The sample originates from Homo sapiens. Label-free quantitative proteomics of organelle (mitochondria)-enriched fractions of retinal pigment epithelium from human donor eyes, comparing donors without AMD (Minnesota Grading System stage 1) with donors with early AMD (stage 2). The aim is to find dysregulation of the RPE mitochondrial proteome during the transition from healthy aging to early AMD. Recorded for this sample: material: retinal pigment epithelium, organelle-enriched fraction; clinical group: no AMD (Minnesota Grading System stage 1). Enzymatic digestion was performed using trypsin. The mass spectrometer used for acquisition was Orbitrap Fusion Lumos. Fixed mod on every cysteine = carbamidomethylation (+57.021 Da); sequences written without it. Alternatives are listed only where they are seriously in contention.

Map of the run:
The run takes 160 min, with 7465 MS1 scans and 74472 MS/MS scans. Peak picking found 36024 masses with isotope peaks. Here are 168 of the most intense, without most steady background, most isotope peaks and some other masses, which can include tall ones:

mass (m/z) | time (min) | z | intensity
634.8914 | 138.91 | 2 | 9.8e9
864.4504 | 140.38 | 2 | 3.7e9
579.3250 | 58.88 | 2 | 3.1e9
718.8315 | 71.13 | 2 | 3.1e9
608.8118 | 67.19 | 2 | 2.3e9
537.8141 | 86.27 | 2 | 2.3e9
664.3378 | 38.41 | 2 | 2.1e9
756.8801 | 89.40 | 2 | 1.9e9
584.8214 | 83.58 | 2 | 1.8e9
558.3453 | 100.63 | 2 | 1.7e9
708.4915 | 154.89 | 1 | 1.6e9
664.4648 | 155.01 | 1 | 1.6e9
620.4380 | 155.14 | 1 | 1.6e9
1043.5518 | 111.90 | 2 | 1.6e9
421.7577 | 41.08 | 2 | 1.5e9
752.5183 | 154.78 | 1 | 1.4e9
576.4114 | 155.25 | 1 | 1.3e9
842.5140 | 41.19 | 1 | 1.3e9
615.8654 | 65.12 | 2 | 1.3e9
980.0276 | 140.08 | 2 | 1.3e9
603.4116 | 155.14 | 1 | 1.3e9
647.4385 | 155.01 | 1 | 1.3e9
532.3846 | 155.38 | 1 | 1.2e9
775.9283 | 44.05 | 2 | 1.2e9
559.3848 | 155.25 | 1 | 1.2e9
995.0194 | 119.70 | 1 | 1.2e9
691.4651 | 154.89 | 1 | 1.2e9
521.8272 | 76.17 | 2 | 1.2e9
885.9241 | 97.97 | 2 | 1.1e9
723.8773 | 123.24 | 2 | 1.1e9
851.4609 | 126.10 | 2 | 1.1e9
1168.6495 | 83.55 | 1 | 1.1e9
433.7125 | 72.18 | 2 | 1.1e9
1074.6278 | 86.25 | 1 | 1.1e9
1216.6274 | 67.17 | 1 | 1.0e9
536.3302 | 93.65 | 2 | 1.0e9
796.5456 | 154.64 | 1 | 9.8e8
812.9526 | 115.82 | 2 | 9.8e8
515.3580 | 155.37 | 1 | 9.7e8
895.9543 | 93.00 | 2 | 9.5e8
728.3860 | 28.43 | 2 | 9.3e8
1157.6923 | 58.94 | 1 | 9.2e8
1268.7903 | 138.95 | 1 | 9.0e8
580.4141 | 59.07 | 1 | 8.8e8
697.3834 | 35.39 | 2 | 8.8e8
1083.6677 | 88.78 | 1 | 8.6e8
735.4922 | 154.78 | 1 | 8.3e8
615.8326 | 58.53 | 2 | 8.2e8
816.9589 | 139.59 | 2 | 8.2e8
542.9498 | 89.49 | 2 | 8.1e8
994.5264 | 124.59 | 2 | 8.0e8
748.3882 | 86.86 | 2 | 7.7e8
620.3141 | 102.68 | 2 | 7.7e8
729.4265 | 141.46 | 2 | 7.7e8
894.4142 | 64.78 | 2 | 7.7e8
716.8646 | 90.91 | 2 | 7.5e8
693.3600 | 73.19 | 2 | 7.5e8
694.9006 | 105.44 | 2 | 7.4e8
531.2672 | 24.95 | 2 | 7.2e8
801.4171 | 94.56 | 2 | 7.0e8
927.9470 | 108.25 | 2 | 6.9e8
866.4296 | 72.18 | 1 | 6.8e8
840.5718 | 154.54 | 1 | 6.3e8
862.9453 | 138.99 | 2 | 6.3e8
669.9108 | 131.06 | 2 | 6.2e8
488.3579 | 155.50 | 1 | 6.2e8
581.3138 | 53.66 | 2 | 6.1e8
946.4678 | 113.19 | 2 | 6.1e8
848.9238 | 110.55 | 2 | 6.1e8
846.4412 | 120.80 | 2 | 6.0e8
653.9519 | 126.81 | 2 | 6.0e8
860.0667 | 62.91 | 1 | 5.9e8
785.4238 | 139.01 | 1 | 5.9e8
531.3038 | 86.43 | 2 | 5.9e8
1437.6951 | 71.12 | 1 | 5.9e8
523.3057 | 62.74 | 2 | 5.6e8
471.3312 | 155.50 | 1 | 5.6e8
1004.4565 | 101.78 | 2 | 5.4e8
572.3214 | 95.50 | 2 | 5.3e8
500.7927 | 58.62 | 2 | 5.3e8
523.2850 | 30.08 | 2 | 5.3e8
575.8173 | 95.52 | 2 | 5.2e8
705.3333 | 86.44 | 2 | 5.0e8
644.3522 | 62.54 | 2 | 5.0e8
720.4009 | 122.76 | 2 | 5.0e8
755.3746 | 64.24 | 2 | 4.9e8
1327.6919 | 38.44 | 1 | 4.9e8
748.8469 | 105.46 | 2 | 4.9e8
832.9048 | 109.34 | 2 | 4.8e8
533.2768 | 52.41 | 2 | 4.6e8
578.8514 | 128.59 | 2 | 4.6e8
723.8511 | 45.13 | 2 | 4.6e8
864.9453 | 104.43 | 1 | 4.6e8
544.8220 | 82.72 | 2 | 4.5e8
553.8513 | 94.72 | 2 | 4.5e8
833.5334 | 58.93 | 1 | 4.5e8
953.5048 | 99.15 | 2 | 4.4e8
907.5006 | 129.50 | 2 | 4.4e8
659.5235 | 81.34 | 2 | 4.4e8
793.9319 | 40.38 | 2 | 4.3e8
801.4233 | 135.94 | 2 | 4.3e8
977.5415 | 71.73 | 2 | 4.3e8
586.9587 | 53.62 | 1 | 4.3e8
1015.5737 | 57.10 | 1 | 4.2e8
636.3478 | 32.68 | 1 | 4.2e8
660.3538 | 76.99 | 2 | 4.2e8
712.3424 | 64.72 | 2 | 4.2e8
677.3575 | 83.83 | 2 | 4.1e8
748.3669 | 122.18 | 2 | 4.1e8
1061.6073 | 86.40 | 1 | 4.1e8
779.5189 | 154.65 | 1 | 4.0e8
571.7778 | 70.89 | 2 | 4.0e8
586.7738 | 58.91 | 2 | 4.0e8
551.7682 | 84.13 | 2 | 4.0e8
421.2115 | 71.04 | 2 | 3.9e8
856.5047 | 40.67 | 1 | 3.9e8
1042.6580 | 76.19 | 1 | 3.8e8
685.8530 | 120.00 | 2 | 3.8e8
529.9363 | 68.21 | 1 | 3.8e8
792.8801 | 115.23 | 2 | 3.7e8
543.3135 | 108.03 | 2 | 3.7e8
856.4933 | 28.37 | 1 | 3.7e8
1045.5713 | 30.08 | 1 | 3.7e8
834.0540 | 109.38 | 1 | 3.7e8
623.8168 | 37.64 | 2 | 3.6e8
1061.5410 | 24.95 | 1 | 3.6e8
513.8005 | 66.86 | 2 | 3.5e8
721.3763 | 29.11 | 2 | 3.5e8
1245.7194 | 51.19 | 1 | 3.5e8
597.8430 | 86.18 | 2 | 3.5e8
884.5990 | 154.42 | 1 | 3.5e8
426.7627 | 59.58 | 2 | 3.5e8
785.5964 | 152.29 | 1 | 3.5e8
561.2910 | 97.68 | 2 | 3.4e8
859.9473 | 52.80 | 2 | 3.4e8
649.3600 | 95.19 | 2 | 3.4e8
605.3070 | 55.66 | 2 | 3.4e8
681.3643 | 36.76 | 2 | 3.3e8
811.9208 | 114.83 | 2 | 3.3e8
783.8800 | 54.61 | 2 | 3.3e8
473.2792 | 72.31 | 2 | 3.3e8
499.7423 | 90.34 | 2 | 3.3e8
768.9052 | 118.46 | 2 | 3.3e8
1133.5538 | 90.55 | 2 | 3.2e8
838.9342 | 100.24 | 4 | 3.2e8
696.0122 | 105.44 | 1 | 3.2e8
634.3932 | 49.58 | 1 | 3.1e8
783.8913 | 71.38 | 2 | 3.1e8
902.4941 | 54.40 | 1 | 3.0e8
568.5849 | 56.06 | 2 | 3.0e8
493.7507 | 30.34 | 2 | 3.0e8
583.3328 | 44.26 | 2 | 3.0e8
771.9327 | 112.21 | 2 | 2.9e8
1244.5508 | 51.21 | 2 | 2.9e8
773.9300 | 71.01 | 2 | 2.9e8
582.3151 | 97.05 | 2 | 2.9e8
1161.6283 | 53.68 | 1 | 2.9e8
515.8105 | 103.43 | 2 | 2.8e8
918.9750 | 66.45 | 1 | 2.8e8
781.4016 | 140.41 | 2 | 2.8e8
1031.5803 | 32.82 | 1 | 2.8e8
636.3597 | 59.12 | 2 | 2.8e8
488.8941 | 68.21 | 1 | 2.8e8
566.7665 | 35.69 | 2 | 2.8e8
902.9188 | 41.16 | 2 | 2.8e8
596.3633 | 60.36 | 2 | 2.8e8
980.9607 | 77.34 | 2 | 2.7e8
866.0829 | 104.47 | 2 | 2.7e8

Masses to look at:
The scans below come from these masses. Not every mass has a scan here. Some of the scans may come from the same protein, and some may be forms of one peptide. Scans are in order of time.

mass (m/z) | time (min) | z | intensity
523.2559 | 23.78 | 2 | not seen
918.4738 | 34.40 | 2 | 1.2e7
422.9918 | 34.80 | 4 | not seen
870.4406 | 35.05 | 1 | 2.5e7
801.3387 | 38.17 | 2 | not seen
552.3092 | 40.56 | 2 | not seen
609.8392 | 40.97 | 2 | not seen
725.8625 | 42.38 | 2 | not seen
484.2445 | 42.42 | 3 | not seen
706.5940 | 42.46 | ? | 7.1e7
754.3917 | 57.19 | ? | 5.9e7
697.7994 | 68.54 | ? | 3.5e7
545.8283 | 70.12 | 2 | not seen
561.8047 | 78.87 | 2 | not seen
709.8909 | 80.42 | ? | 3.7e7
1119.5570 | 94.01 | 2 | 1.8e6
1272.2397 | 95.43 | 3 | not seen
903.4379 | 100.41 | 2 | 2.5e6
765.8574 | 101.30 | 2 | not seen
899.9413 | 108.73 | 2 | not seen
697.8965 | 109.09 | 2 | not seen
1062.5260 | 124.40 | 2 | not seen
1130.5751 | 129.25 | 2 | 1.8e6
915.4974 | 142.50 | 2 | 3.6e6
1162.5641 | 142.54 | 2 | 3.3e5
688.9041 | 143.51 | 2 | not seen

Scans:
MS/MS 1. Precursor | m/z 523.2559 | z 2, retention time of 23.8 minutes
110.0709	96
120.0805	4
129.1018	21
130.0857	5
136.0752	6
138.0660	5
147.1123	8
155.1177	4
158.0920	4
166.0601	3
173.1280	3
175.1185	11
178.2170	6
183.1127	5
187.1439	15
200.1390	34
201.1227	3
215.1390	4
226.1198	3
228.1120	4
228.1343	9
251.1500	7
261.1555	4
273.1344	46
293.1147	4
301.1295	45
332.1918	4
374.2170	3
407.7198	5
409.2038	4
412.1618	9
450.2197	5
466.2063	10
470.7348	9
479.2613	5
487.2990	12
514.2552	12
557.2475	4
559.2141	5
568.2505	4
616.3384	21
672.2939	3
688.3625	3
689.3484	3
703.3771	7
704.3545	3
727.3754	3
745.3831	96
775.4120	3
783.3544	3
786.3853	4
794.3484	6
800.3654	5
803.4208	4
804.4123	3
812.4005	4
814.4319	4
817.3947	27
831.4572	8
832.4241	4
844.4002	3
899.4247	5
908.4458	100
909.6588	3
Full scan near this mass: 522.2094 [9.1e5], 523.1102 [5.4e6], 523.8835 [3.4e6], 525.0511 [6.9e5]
Fragment assignments:
y1 175.12
y3 374.22
y4 487.30
y5 616.34
y6 745.38
y7 908.45
b2 301.13
b4 559.21
b5 672.29
y1-NH3 158.09
y6-H2O 727.38
b3-H2O 412.16
a2 273.13
prec-H2O²⁺ 514.26
internal YE 293.11
imm(H) 110.07
imm(Y) 136.08
Plausible peptides:
* HYEELQAR (prob. 0.99)
From: Spectrin beta chain, non-erythrocytic 2 (SPTBN2, O15020)

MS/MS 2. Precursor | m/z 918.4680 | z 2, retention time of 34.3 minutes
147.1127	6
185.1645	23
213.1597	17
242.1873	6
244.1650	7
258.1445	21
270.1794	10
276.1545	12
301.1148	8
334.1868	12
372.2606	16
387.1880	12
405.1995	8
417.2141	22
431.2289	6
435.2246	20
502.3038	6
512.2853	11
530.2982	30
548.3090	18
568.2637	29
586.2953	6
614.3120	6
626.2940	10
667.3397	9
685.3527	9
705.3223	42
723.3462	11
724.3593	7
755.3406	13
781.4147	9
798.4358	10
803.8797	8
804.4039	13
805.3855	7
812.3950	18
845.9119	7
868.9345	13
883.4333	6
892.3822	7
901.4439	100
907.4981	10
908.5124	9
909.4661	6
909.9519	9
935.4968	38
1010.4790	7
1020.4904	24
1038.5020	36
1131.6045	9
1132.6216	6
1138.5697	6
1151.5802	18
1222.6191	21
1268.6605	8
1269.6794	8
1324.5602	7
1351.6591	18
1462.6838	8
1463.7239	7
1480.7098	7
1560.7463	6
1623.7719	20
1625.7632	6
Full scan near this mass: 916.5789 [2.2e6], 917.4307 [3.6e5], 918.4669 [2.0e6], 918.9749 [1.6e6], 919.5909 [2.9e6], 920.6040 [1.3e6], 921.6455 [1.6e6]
Fragment assignments:
y1 147.11
y2 276.15
y3 405.20
y4 568.26
y5 705.32
y6 804.40
y7 901.44
y8 1038.50
y9 1151.58
y10 1222.62
y11 1351.66
y14 1623.77
y14²⁺ 812.40
y15²⁺ 868.93
b2 213.16
b3 270.18
b6 614.31
b7 685.35
b8 798.44
b9 935.50
b11 1131.60
b12 1268.66
y2-H2O 258.14
y3-H2O 387.19
y7-H2O 883.43
y8-H2O 1020.49
y12-NH3 1462.68
y14-NH3²⁺ 803.88
b7-H2O 667.34
b8-NH3 781.41
a2 185.16
a3 242.19
a9 907.50
prec-H2O²⁺ 909.47
prec-NH3²⁺ 909.95
internal HPV 334.19
internal PVHYE 626.29
internal PVHYEE 755.34
Plausible peptides:
* VLGSQEALHPVHYEEK (prob. 0.99)
From: Amine oxidase [flavin-containing] A (MAOA, P21397)

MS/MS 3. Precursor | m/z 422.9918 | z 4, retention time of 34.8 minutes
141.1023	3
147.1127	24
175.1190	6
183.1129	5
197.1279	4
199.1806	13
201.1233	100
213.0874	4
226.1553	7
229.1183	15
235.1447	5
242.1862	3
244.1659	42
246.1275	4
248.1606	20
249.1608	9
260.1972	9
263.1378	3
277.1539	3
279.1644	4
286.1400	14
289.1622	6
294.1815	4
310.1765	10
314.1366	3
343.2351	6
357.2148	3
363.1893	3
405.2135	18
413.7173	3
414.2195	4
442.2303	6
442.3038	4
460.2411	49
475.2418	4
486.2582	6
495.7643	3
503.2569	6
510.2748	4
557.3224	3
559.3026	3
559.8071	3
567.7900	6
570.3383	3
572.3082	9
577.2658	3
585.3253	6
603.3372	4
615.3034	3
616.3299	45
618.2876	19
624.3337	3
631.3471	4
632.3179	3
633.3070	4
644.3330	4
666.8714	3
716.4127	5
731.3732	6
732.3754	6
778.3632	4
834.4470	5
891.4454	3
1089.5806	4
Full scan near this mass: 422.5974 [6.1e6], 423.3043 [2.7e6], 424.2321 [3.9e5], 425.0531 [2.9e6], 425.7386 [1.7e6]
Fragment assignments:
y1 147.11
y2 244.17
y3 343.24
y4 442.30
y12²⁺ 666.87
b2 229.12
b3 357.21
b8 834.45
b9²⁺ 486.26
b10²⁺ 567.79
b11²⁺ 624.33
y2-H2O 226.16
a2 201.12
internal PAATHH 615.30
Plausible peptides:
* DIKPAATHHYLVVPK (prob. 0.99)
From: Adenosine 5'-monophosphoramidase HINT3 (HINT3, Q9NQE9)

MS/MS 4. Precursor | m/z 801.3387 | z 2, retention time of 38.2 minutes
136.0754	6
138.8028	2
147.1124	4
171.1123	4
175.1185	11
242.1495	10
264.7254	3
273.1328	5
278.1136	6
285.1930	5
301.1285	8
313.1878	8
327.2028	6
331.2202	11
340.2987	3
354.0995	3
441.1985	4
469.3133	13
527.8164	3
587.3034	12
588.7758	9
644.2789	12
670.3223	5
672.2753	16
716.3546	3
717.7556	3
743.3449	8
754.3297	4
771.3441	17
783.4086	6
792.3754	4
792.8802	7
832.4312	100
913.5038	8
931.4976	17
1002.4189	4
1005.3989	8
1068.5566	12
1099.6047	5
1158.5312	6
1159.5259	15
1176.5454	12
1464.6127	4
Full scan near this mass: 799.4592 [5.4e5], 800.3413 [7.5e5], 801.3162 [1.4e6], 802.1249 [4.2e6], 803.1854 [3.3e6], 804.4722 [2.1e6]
Fragment assignments:
y1 147.11
y5 670.32
y6 783.41
y11 1464.61
b2 301.13
a2 273.13
imm(Y) 136.08
Plausible peptides:
* HYEDNCISYCIK (prob. 0.90)
From: Transmembrane protein 135 (TMEM135, Q86UB9)

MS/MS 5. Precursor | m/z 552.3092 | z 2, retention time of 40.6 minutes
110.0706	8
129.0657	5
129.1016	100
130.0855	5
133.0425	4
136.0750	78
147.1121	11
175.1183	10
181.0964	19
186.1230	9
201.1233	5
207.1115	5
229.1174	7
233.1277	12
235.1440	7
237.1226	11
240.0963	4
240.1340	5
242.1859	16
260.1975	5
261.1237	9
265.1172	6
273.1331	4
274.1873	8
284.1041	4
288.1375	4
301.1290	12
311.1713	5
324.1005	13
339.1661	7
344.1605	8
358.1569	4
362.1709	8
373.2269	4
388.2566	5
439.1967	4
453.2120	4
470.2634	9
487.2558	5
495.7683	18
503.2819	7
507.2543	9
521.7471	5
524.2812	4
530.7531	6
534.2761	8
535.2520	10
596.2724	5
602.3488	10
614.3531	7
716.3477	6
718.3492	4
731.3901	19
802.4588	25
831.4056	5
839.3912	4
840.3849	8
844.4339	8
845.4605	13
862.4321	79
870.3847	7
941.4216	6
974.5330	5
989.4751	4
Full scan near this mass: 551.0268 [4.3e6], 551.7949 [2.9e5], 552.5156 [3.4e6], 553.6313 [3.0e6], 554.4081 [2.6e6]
Fragment assignments:
y1 147.11
y2 260.20
y3 388.26
y4 503.28
y5 602.35
y6 731.39
y7 862.43
y8²⁺ 495.77
b2 242.19
b3 373.23
b7 844.43
y1-H2O 129.10
y1-NH3 130.09
y8-NH3²⁺ 487.26
Plausible peptides:
* LKMEVDQLK (prob. 0.99)
From: Guanine nucleotide-binding protein G(T) subunit gamma-T1 (GNGT1, P63211)

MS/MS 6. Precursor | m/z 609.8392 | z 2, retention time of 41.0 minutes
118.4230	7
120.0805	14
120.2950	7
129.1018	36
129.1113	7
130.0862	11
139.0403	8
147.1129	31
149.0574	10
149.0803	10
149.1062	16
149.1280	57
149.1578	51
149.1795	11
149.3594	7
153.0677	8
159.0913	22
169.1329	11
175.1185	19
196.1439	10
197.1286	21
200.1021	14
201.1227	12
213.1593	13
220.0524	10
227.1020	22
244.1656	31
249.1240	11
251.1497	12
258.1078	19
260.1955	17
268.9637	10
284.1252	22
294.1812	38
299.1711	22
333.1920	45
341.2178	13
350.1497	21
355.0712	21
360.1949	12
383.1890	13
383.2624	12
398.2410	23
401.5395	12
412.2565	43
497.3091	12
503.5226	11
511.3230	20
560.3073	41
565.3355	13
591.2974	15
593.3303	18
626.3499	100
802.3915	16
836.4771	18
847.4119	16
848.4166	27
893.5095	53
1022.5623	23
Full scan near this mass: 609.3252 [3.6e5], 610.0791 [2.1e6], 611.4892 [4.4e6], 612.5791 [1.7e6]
Fragment assignments:
y1 147.11
y2 244.17
y6 626.35
y9 893.51
y10 1022.56
y11²⁺ 560.31
b2 197.13
b4 383.19
b6 593.33
y1-H2O 129.10
y1-NH3 130.09
a2 169.13
a6 565.34
internal PEG 284.13
Plausible peptides:
* VPEGPIPPSTPK (prob. 0.99)
From: Beta-galactosidase (GLB1, P16278)

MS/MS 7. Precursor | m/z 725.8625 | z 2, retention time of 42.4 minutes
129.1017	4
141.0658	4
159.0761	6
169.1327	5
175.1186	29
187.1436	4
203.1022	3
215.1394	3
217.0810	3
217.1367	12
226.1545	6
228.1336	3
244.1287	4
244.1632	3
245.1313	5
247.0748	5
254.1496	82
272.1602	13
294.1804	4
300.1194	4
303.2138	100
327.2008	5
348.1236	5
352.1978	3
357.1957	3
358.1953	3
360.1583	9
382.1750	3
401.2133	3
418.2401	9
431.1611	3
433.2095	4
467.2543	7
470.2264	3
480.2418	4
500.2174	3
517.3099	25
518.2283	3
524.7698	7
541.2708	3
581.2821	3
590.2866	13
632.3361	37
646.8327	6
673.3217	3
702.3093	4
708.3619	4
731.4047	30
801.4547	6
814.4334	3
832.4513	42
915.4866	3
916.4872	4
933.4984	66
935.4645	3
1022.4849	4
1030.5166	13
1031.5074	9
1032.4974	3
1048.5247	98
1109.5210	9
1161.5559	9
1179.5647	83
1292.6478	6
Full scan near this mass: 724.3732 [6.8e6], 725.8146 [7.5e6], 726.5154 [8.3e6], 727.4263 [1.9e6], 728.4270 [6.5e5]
Fragment assignments:
y1 175.12
y2 303.21
y3 418.24
y4 517.31
y5 632.34
y6 731.40
y7 832.45
y8 933.50
y8²⁺ 467.25
y9 1048.52
y9²⁺ 524.77
y10 1179.56
y10²⁺ 590.29
y11 1292.65
y11²⁺ 646.83
b2 159.08
b3 272.16
b5 518.23
y3-NH3 401.21
y7-H2O 814.43
y8-H2O 915.49
y9-H2O 1030.52
y9-NH3 1031.51
y10-H2O 1161.56
y10-H2O²⁺ 581.28
b2-H2O 141.07
b3-H2O 254.15
b5-H2O 500.22
b7-H2O 702.31
a3 244.16
internal TI-CO 187.14
internal TT 203.10
internal TI 215.14
internal DT 217.08
internal IM-CO 217.14
internal DK 244.13
internal IM 245.13
internal MD 247.07
internal MDT 348.12
internal IMD 360.16
y8-H2O M+1 916.49
Plausible peptides:
* GTIMDTTVDVDKR (prob. 0.99)
From: Dehydrogenase/reductase SDR family member 7B (DHRS7B, Q6IAN0)

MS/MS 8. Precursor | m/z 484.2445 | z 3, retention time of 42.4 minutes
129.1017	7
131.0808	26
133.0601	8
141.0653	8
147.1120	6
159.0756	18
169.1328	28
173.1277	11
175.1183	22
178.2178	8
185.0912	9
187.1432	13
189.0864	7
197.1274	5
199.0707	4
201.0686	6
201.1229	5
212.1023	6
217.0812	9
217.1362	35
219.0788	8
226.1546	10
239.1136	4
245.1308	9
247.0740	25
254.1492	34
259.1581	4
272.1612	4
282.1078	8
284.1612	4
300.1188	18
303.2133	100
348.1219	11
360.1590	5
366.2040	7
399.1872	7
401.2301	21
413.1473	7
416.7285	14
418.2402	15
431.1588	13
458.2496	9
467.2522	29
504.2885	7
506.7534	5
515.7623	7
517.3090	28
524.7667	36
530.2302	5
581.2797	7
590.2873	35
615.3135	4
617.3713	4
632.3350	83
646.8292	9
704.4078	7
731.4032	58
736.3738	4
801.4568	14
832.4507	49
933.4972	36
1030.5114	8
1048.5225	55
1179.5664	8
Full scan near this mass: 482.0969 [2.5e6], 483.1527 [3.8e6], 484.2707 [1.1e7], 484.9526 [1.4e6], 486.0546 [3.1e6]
The same neutral mass as scan 7, in a different charge state and at about the same time. Shared peaks include scan 7's y7, y8, y8²⁺, y9, y9²⁺, y10, y10²⁺ and y11²⁺.
Fragment assignments:
y1 175.12
y2 303.21
y3 418.24
y4 517.31
y4²⁺ 259.16
y5 632.34
y6 731.40
y6²⁺ 366.20
y7 832.45
y7²⁺ 416.73
y8 933.50
y8²⁺ 467.25
y9 1048.52
y9²⁺ 524.77
y10 1179.57
y10²⁺ 590.29
y11²⁺ 646.83
b2 159.08
b3 272.16
y5-NH3 615.31
y8-H2O²⁺ 458.25
y9-H2O 1030.51
y9-H2O²⁺ 515.76
y10-H2O²⁺ 581.28
b2-H2O 141.07
b3-H2O 254.15
a2 131.08
internal TV-CO 173.13
internal DT-CO 189.09
internal DT-H2O 199.07
internal TV 201.12
internal DT 217.08
internal IM-CO 217.14
internal MD-CO 219.08
internal IM 245.13
internal MD 247.07
internal MDT 348.12
internal IMD 360.16
Plausible peptides:
* GTIMDTTVDVDKR (prob. 0.99)
From: Dehydrogenase/reductase SDR family member 7B (DHRS7B, Q6IAN0)

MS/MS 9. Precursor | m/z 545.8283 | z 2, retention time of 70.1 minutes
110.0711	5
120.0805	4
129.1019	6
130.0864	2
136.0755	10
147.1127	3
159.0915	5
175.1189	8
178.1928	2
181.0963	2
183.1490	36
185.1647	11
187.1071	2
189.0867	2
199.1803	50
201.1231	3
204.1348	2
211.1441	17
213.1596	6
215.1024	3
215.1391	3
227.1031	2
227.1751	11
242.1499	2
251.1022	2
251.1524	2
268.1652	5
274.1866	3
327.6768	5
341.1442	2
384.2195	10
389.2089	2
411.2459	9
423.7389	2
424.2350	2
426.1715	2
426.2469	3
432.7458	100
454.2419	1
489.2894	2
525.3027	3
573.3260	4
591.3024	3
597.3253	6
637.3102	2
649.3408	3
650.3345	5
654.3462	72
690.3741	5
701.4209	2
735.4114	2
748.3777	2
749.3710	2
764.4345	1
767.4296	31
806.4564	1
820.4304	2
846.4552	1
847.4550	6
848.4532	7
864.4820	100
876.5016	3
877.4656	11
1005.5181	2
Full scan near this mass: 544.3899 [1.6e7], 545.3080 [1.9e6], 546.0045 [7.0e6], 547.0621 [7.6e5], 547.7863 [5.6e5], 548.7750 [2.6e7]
Fragment assignments:
y1 175.12
y2 274.19
y3 411.25
y4 597.33
y5 654.35
y5²⁺ 327.68
y6 767.43
y6²⁺ 384.22
y7 864.48
y7²⁺ 432.75
y8²⁺ 489.29
b2 227.18
y7-NH3 847.46
y7-NH3²⁺ 424.24
a2 199.18
internal IP-CO 183.15
internal IP 211.14
internal PLG 268.17
internal PLGW 454.24
internal PLGWH 591.30
internal PLGWHV 690.37
imm(H) 110.07
imm(W) 159.09
y7-NH3 M+1 848.45
Plausible peptides:
* LIPLGWHVR (prob. 0.99)
From: Retinoschisin (RS1, O15537)

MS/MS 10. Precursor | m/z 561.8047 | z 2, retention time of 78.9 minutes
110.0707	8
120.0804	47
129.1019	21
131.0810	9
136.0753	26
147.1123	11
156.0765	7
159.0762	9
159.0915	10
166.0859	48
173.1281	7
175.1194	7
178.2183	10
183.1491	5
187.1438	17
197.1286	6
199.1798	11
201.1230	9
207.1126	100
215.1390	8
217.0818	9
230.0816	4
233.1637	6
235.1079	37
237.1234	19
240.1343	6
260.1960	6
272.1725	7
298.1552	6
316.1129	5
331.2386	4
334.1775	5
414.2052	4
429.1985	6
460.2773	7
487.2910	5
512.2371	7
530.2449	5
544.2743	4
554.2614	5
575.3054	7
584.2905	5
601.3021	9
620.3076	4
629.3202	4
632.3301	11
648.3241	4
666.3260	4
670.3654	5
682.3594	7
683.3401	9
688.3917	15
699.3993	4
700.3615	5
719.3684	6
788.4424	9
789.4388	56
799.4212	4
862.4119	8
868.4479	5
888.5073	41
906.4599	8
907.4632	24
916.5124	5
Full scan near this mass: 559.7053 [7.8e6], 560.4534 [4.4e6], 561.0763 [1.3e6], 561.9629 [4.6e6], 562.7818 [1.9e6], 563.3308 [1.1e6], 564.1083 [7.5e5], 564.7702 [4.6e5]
Fragment assignments:
y1 147.11
y2 260.20
y3 331.24
y4 460.28
y5 575.31
y6 688.39
y7 789.44
y8 888.51
b2 235.11
b3 334.18
y1-H2O 129.10
a2 207.11
internal VT-CO 173.13
internal TL-CO 187.14
internal TL-H2O 197.13
internal VT 201.12
internal TL 215.14
internal DEA 316.11
internal LDEA 429.20
imm(F) 120.08
Plausible peptides:
* SFVTLDEAIK (prob. 0.99)
From: V-type proton ATPase subunit D (ATP6V1D, Q9Y5K8)

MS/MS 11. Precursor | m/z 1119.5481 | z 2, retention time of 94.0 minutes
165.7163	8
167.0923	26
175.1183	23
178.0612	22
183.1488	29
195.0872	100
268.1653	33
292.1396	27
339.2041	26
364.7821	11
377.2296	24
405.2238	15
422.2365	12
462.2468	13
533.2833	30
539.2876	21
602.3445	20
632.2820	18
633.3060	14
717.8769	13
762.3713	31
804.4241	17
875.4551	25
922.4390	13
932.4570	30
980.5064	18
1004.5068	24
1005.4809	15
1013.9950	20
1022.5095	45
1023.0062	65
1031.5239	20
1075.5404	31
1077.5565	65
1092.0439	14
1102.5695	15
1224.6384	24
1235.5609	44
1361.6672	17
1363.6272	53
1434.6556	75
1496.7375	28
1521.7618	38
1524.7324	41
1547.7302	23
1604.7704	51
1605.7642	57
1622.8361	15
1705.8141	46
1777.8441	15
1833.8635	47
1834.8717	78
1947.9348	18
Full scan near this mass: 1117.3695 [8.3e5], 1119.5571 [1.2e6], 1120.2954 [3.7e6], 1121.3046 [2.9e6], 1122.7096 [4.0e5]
Fragment assignments:
y1 175.12
y4 602.34
y5 762.37
y6 875.46
y7 1004.51
y8 1075.54
y9 1235.56
y11 1434.66
y12 1547.73
y13 1604.77
y14 1705.81
y16 1833.86
y18²⁺ 1022.51
b2 195.09
b3 292.14
b4 405.22
b5 462.25
b6 533.28
b9 804.42
b14 1363.63
y18-NH3²⁺ 1014.00
a2 167.09
a4 377.23
internal PLG 268.17
internal PLGA 339.20
y18²⁺ M+1 1023.01
y13 M+1 1605.76
y16 M+1 1834.87
Plausible peptides:
* GHPLGATGLAQCAELCWQLR (prob. 0.99)
From: Sterol carrier protein 2 (SCP2, P22307)

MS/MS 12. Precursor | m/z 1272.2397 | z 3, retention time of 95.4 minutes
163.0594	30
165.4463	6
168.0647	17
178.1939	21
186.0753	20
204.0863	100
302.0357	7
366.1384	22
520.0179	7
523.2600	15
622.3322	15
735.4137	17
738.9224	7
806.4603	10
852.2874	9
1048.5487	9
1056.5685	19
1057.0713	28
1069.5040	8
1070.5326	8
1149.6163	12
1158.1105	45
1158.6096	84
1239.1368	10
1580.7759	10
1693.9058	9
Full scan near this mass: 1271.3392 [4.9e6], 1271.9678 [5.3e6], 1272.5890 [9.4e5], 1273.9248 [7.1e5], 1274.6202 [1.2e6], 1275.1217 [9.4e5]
Fragment assignments:
b5 523.26
b6 622.33
b7 735.41
b8 806.46
ox HexNAc-2H2O 168.06
ox HexNAc-H2O 186.08
ox HexNAc 204.09
ox HexHexNAc 366.14
Y0²⁺ 1056.57
Y1²⁺ 1158.11
Y0²⁺ M+1 1057.07
Y1²⁺ M+1 1158.61
Plausible peptides:
* GLSHQVIASTLSLLN[Glycan:HexNAc2Hex8]GSESAK (prob. 0.90)
From: Alpha-N-acetylgalactosaminide alpha-2,6-sialyltransferase 2 (ST6GALNAC2, Q9UJ37)

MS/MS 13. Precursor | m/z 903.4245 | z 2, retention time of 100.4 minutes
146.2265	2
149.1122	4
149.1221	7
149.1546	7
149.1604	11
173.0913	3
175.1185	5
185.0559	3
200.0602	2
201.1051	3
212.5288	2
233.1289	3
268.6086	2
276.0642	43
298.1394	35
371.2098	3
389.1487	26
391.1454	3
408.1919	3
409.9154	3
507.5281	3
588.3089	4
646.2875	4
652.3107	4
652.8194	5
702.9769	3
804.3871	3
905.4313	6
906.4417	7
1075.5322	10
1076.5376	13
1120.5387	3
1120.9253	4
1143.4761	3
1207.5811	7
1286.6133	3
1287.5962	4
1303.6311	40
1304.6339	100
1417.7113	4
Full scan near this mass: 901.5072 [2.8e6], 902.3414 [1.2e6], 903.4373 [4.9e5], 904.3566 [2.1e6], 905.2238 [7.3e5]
Fragment assignments: no ion series assigned
Plausible peptides: no confident match

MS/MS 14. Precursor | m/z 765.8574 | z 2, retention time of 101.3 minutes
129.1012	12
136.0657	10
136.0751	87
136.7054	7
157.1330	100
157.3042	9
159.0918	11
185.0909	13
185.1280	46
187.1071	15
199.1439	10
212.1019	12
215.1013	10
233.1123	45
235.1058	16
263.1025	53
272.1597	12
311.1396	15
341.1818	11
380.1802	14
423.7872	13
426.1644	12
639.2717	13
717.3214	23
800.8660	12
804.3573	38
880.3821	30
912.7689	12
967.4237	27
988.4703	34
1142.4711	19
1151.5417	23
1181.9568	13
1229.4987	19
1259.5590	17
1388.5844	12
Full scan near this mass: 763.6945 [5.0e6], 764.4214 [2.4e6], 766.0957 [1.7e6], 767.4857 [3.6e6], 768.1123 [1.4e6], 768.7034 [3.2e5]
Fragment assignments:
y2 233.11
y3 380.18
y6 804.36
y10 1259.56
b2 185.13
b3 272.16
b9 988.47
b10 1151.54
y2-H2O 215.10
a2 157.13
internal SP 185.09
internal FD-CO 235.11
internal FD 263.10
internal FY 311.14
internal PDK 341.18
internal YFD 426.16
internal PDKDNF 717.32
imm(Y) 136.08
Plausible peptides:
* AISPDKDNFYFDV (prob. 0.99)
From: NAD(P) transhydrogenase, mitochondrial (NNT, Q13423)

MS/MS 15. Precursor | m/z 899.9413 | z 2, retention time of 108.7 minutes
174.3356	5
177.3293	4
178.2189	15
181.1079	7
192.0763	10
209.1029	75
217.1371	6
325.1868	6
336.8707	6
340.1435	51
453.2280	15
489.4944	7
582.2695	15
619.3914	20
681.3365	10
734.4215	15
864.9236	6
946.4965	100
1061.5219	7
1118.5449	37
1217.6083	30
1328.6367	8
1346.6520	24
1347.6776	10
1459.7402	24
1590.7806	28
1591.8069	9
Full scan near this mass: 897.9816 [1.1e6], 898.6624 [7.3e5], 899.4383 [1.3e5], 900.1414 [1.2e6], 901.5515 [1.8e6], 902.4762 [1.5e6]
Fragment assignments:
y5 619.39
y6 734.42
y8 946.50
y9 1061.52
y10 1118.54
y11 1217.61
y12 1346.65
y13 1459.74
y14 1590.78
b2 209.10
b3 340.14
b4 453.23
b5 582.27
b6 681.34
y12-H2O 1328.64
a2 181.11
Plausible peptides:
* AHMLEVGDPDDLAFLR (prob. 0.99)
From: Mannosyl-oligosaccharide glucosidase (MOGS, Q13724)

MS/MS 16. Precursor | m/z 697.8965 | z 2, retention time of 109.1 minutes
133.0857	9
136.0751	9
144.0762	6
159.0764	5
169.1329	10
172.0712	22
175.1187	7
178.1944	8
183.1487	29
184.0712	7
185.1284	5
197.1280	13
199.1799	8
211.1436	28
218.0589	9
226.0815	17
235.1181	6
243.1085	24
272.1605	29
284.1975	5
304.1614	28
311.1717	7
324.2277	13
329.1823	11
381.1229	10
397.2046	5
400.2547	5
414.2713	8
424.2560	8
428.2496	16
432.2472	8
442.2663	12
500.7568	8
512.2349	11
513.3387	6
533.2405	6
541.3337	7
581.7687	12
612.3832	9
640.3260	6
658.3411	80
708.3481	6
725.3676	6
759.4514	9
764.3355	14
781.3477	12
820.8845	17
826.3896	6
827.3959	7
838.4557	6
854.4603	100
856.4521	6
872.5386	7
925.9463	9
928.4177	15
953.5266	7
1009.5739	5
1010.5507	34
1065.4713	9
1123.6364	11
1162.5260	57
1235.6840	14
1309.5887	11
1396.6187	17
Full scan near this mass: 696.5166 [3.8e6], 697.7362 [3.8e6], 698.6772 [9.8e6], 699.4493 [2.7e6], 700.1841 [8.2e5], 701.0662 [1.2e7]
Fragment assignments:
y4 432.25
y6 658.34
y8 854.46
y9 953.53
y10 1010.55
y11 1123.64
b2 159.08
b3 272.16
b5 442.27
b6 541.33
y6-H2O 640.33
b5-H2O 424.26
a5 414.27
a6 513.34
internal ILG 284.20
internal PEGLD 512.23
Plausible peptides:
* SAILGVPVPEGLDK (prob. 0.99)
From: Alpha-N-acetylgalactosaminide alpha-2,6-sialyltransferase 2 (ST6GALNAC2, Q9UJ37)
Apparently also in the isolation window: NGAPIIMSFPHFYQADER/3 at m/z 698.33, with b2 172.07, y1 175.12, b3 243.11, y2 304.16, y6 781.35, y7 928.42, y8 1065.47, y9 1162.53, y10 1309.59, y11 1396.62

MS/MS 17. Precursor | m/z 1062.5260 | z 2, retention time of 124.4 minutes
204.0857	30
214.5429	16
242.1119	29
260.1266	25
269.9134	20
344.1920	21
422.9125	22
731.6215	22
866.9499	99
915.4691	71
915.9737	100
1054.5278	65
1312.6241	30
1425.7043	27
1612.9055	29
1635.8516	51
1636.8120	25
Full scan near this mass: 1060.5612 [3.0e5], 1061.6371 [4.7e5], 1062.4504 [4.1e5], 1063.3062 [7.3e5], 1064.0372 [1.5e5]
Fragment assignments:
y9 1054.53
y11 1312.62
y12 1425.70
y14 1635.85
y15²⁺ 866.95
y16²⁺ 915.47
y16²⁺ M+1 915.97
Plausible peptides:
* MYPPPLIEEPAFNVSYTR (prob. 0.90)
From: WW domain binding protein VOPP1 (VOPP1, Q96AW1)

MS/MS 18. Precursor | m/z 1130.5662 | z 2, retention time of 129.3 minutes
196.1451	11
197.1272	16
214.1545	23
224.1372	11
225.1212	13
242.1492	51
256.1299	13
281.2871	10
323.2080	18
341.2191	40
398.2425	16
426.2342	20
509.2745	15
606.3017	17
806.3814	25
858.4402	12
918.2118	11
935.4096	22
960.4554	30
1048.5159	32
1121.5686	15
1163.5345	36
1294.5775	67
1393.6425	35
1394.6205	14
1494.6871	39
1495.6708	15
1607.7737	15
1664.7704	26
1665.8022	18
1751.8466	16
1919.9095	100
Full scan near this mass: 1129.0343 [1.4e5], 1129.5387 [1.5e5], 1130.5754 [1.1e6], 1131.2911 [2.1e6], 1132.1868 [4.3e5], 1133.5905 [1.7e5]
Fragment assignments:
y5 606.30
y7 806.38
y8 935.41
y9 1048.52
y10 1163.53
y11 1294.58
y12 1393.64
y13 1494.69
y14 1607.77
y15 1664.77
y16 1751.85
y18 1919.91
y18²⁺ 960.46
b2 242.15
b3 341.22
b2-H2O 224.14
b2-NH3 225.12
b3-H2O 323.21
a2 214.15
prec-H2O²⁺ 1121.57
internal VP 197.13
internal PAS 256.13
internal PASGL 426.23
Plausible peptides:
* QLVPASGLTVMDLEAEGTCLR (prob. 0.99)
From: Pyridoxal-dependent decarboxylase domain-containing protein 1 (PDXDC1, Q6P996) (or a close relative)

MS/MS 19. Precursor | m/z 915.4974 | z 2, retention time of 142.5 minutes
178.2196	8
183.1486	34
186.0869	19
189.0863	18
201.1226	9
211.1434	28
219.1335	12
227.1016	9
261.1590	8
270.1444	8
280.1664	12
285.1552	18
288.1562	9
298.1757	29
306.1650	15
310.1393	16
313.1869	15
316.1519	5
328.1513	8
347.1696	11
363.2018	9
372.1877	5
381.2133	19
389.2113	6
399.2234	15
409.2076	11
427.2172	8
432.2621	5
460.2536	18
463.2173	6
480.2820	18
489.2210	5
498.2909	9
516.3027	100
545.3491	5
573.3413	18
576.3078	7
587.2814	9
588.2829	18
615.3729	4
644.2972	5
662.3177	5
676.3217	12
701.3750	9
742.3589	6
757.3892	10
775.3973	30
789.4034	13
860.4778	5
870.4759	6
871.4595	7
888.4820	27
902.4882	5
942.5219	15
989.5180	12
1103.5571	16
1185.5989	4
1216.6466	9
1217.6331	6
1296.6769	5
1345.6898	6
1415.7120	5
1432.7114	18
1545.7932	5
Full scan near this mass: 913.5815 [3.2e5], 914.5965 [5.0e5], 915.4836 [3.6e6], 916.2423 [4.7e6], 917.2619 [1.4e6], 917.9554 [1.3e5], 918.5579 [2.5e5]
Fragment assignments:
y2 219.13
y3 306.17
y5 516.30
y6 615.37
y9 942.52
b3 313.19
b4 460.25
b5 573.34
b7 775.40
b8 888.48
y2-H2O 201.12
y3-H2O 288.16
y5-H2O 498.29
b7-H2O 757.39
b8-H2O 870.48
b8-NH3 871.46
b12-H2O 1296.68
a4 432.26
internal TVP-H2O 280.17
internal TVP 298.18
internal PET-H2O 310.14
internal LSD 316.15
internal PET 328.15
internal AQF 347.17
internal PLST 399.22
internal PETV 427.22
internal FLSD 463.22
Plausible peptides:
* IAQFLSDIPETVPLSTV (prob. 0.99)
From: 3-ketoacyl-CoA thiolase, peroxisomal (ACAA1, P09110)

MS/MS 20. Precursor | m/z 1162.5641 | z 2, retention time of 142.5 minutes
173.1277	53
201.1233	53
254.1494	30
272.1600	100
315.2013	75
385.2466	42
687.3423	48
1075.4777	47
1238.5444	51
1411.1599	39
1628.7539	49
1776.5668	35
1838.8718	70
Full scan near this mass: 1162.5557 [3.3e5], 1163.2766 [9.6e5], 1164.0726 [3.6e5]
Fragment assignments:
y3 315.20
y6 687.34
y9 1075.48
y10 1238.54
y14 1628.75
y16 1838.87
b2 201.12
b3 272.16
b3-H2O 254.15
a2 173.13
Plausible peptides:
* SIAVDPLSGFVYWSDWGEPAK (prob. 0.90)
From: Very low-density lipoprotein receptor (VLDLR, P98155)

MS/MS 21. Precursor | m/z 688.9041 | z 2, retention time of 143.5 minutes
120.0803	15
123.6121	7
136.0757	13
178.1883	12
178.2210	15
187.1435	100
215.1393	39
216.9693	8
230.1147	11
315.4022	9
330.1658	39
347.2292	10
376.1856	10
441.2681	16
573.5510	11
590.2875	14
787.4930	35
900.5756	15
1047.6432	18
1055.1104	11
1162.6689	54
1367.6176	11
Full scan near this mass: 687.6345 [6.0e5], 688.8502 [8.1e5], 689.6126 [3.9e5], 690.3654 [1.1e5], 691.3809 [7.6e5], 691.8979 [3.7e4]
Fragment assignments:
y3 347.23
y7 787.49
y8 900.58
y9 1047.64
y10 1162.67
b2 215.14
b3 330.17
a2 187.14
internal LDF 376.19
internal IDVL 441.27
imm(F) 120.08
Plausible peptides:
* TLDFIDVLLLSK (prob. 0.90)
From: Cytochrome P450 4F11 (CYP4F11, Q9HBI6) (or a close relative)

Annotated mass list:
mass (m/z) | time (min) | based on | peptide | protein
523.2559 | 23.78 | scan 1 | HYEELQAR | SPTBN2
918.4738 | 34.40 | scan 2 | VLGSQEALHPVHYEEK | MAOA
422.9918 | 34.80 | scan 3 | DIKPAATHHYLVVPK | HINT3
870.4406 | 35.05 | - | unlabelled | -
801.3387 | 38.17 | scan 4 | HYEDNCISYCIK | TMEM135
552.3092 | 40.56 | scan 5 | LKMEVDQLK | GNGT1
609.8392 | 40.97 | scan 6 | VPEGPIPPSTPK | GLB1
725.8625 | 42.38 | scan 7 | GTIMDTTVDVDKR | DHRS7B
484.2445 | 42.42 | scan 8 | GTIMDTTVDVDKR | DHRS7B
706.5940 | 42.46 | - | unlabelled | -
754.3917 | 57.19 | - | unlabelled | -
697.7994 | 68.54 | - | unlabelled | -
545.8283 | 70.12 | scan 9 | LIPLGWHVR | RS1
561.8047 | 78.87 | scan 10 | SFVTLDEAIK | ATP6V1D
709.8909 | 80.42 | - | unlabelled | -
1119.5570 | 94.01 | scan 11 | GHPLGATGLAQCAELCWQLR | SCP2
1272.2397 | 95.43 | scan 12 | GLSHQVIASTLSLLN[Glycan:HexNAc2Hex8]GSESAK | ST6GALNAC2
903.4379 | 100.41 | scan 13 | unlabelled | -
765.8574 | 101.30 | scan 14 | AISPDKDNFYFDV | NNT
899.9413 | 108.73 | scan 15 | AHMLEVGDPDDLAFLR | MOGS
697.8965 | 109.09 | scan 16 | SAILGVPVPEGLDK | ST6GALNAC2
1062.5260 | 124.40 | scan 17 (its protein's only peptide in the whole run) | MYPPPLIEEPAFNVSYTR | VOPP1 (rests on one peptide)
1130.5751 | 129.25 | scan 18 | QLVPASGLTVMDLEAEGTCLR | PDXDC1 (or a close relative)
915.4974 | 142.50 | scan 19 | IAQFLSDIPETVPLSTV | ACAA1
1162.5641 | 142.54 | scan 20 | SIAVDPLSGFVYWSDWGEPAK | VLDLR
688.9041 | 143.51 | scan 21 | TLDFIDVLLLSK | CYP4F11 (or a close relative)

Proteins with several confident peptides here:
- Scans 12 and 16: 2 peptides of Alpha-N-acetylgalactosaminide alpha-2,6-sialyltransferase 2 (ST6GALNAC2, Q9UJ37). These scans cover residues 116-136 and 242-255 of its 374 residues.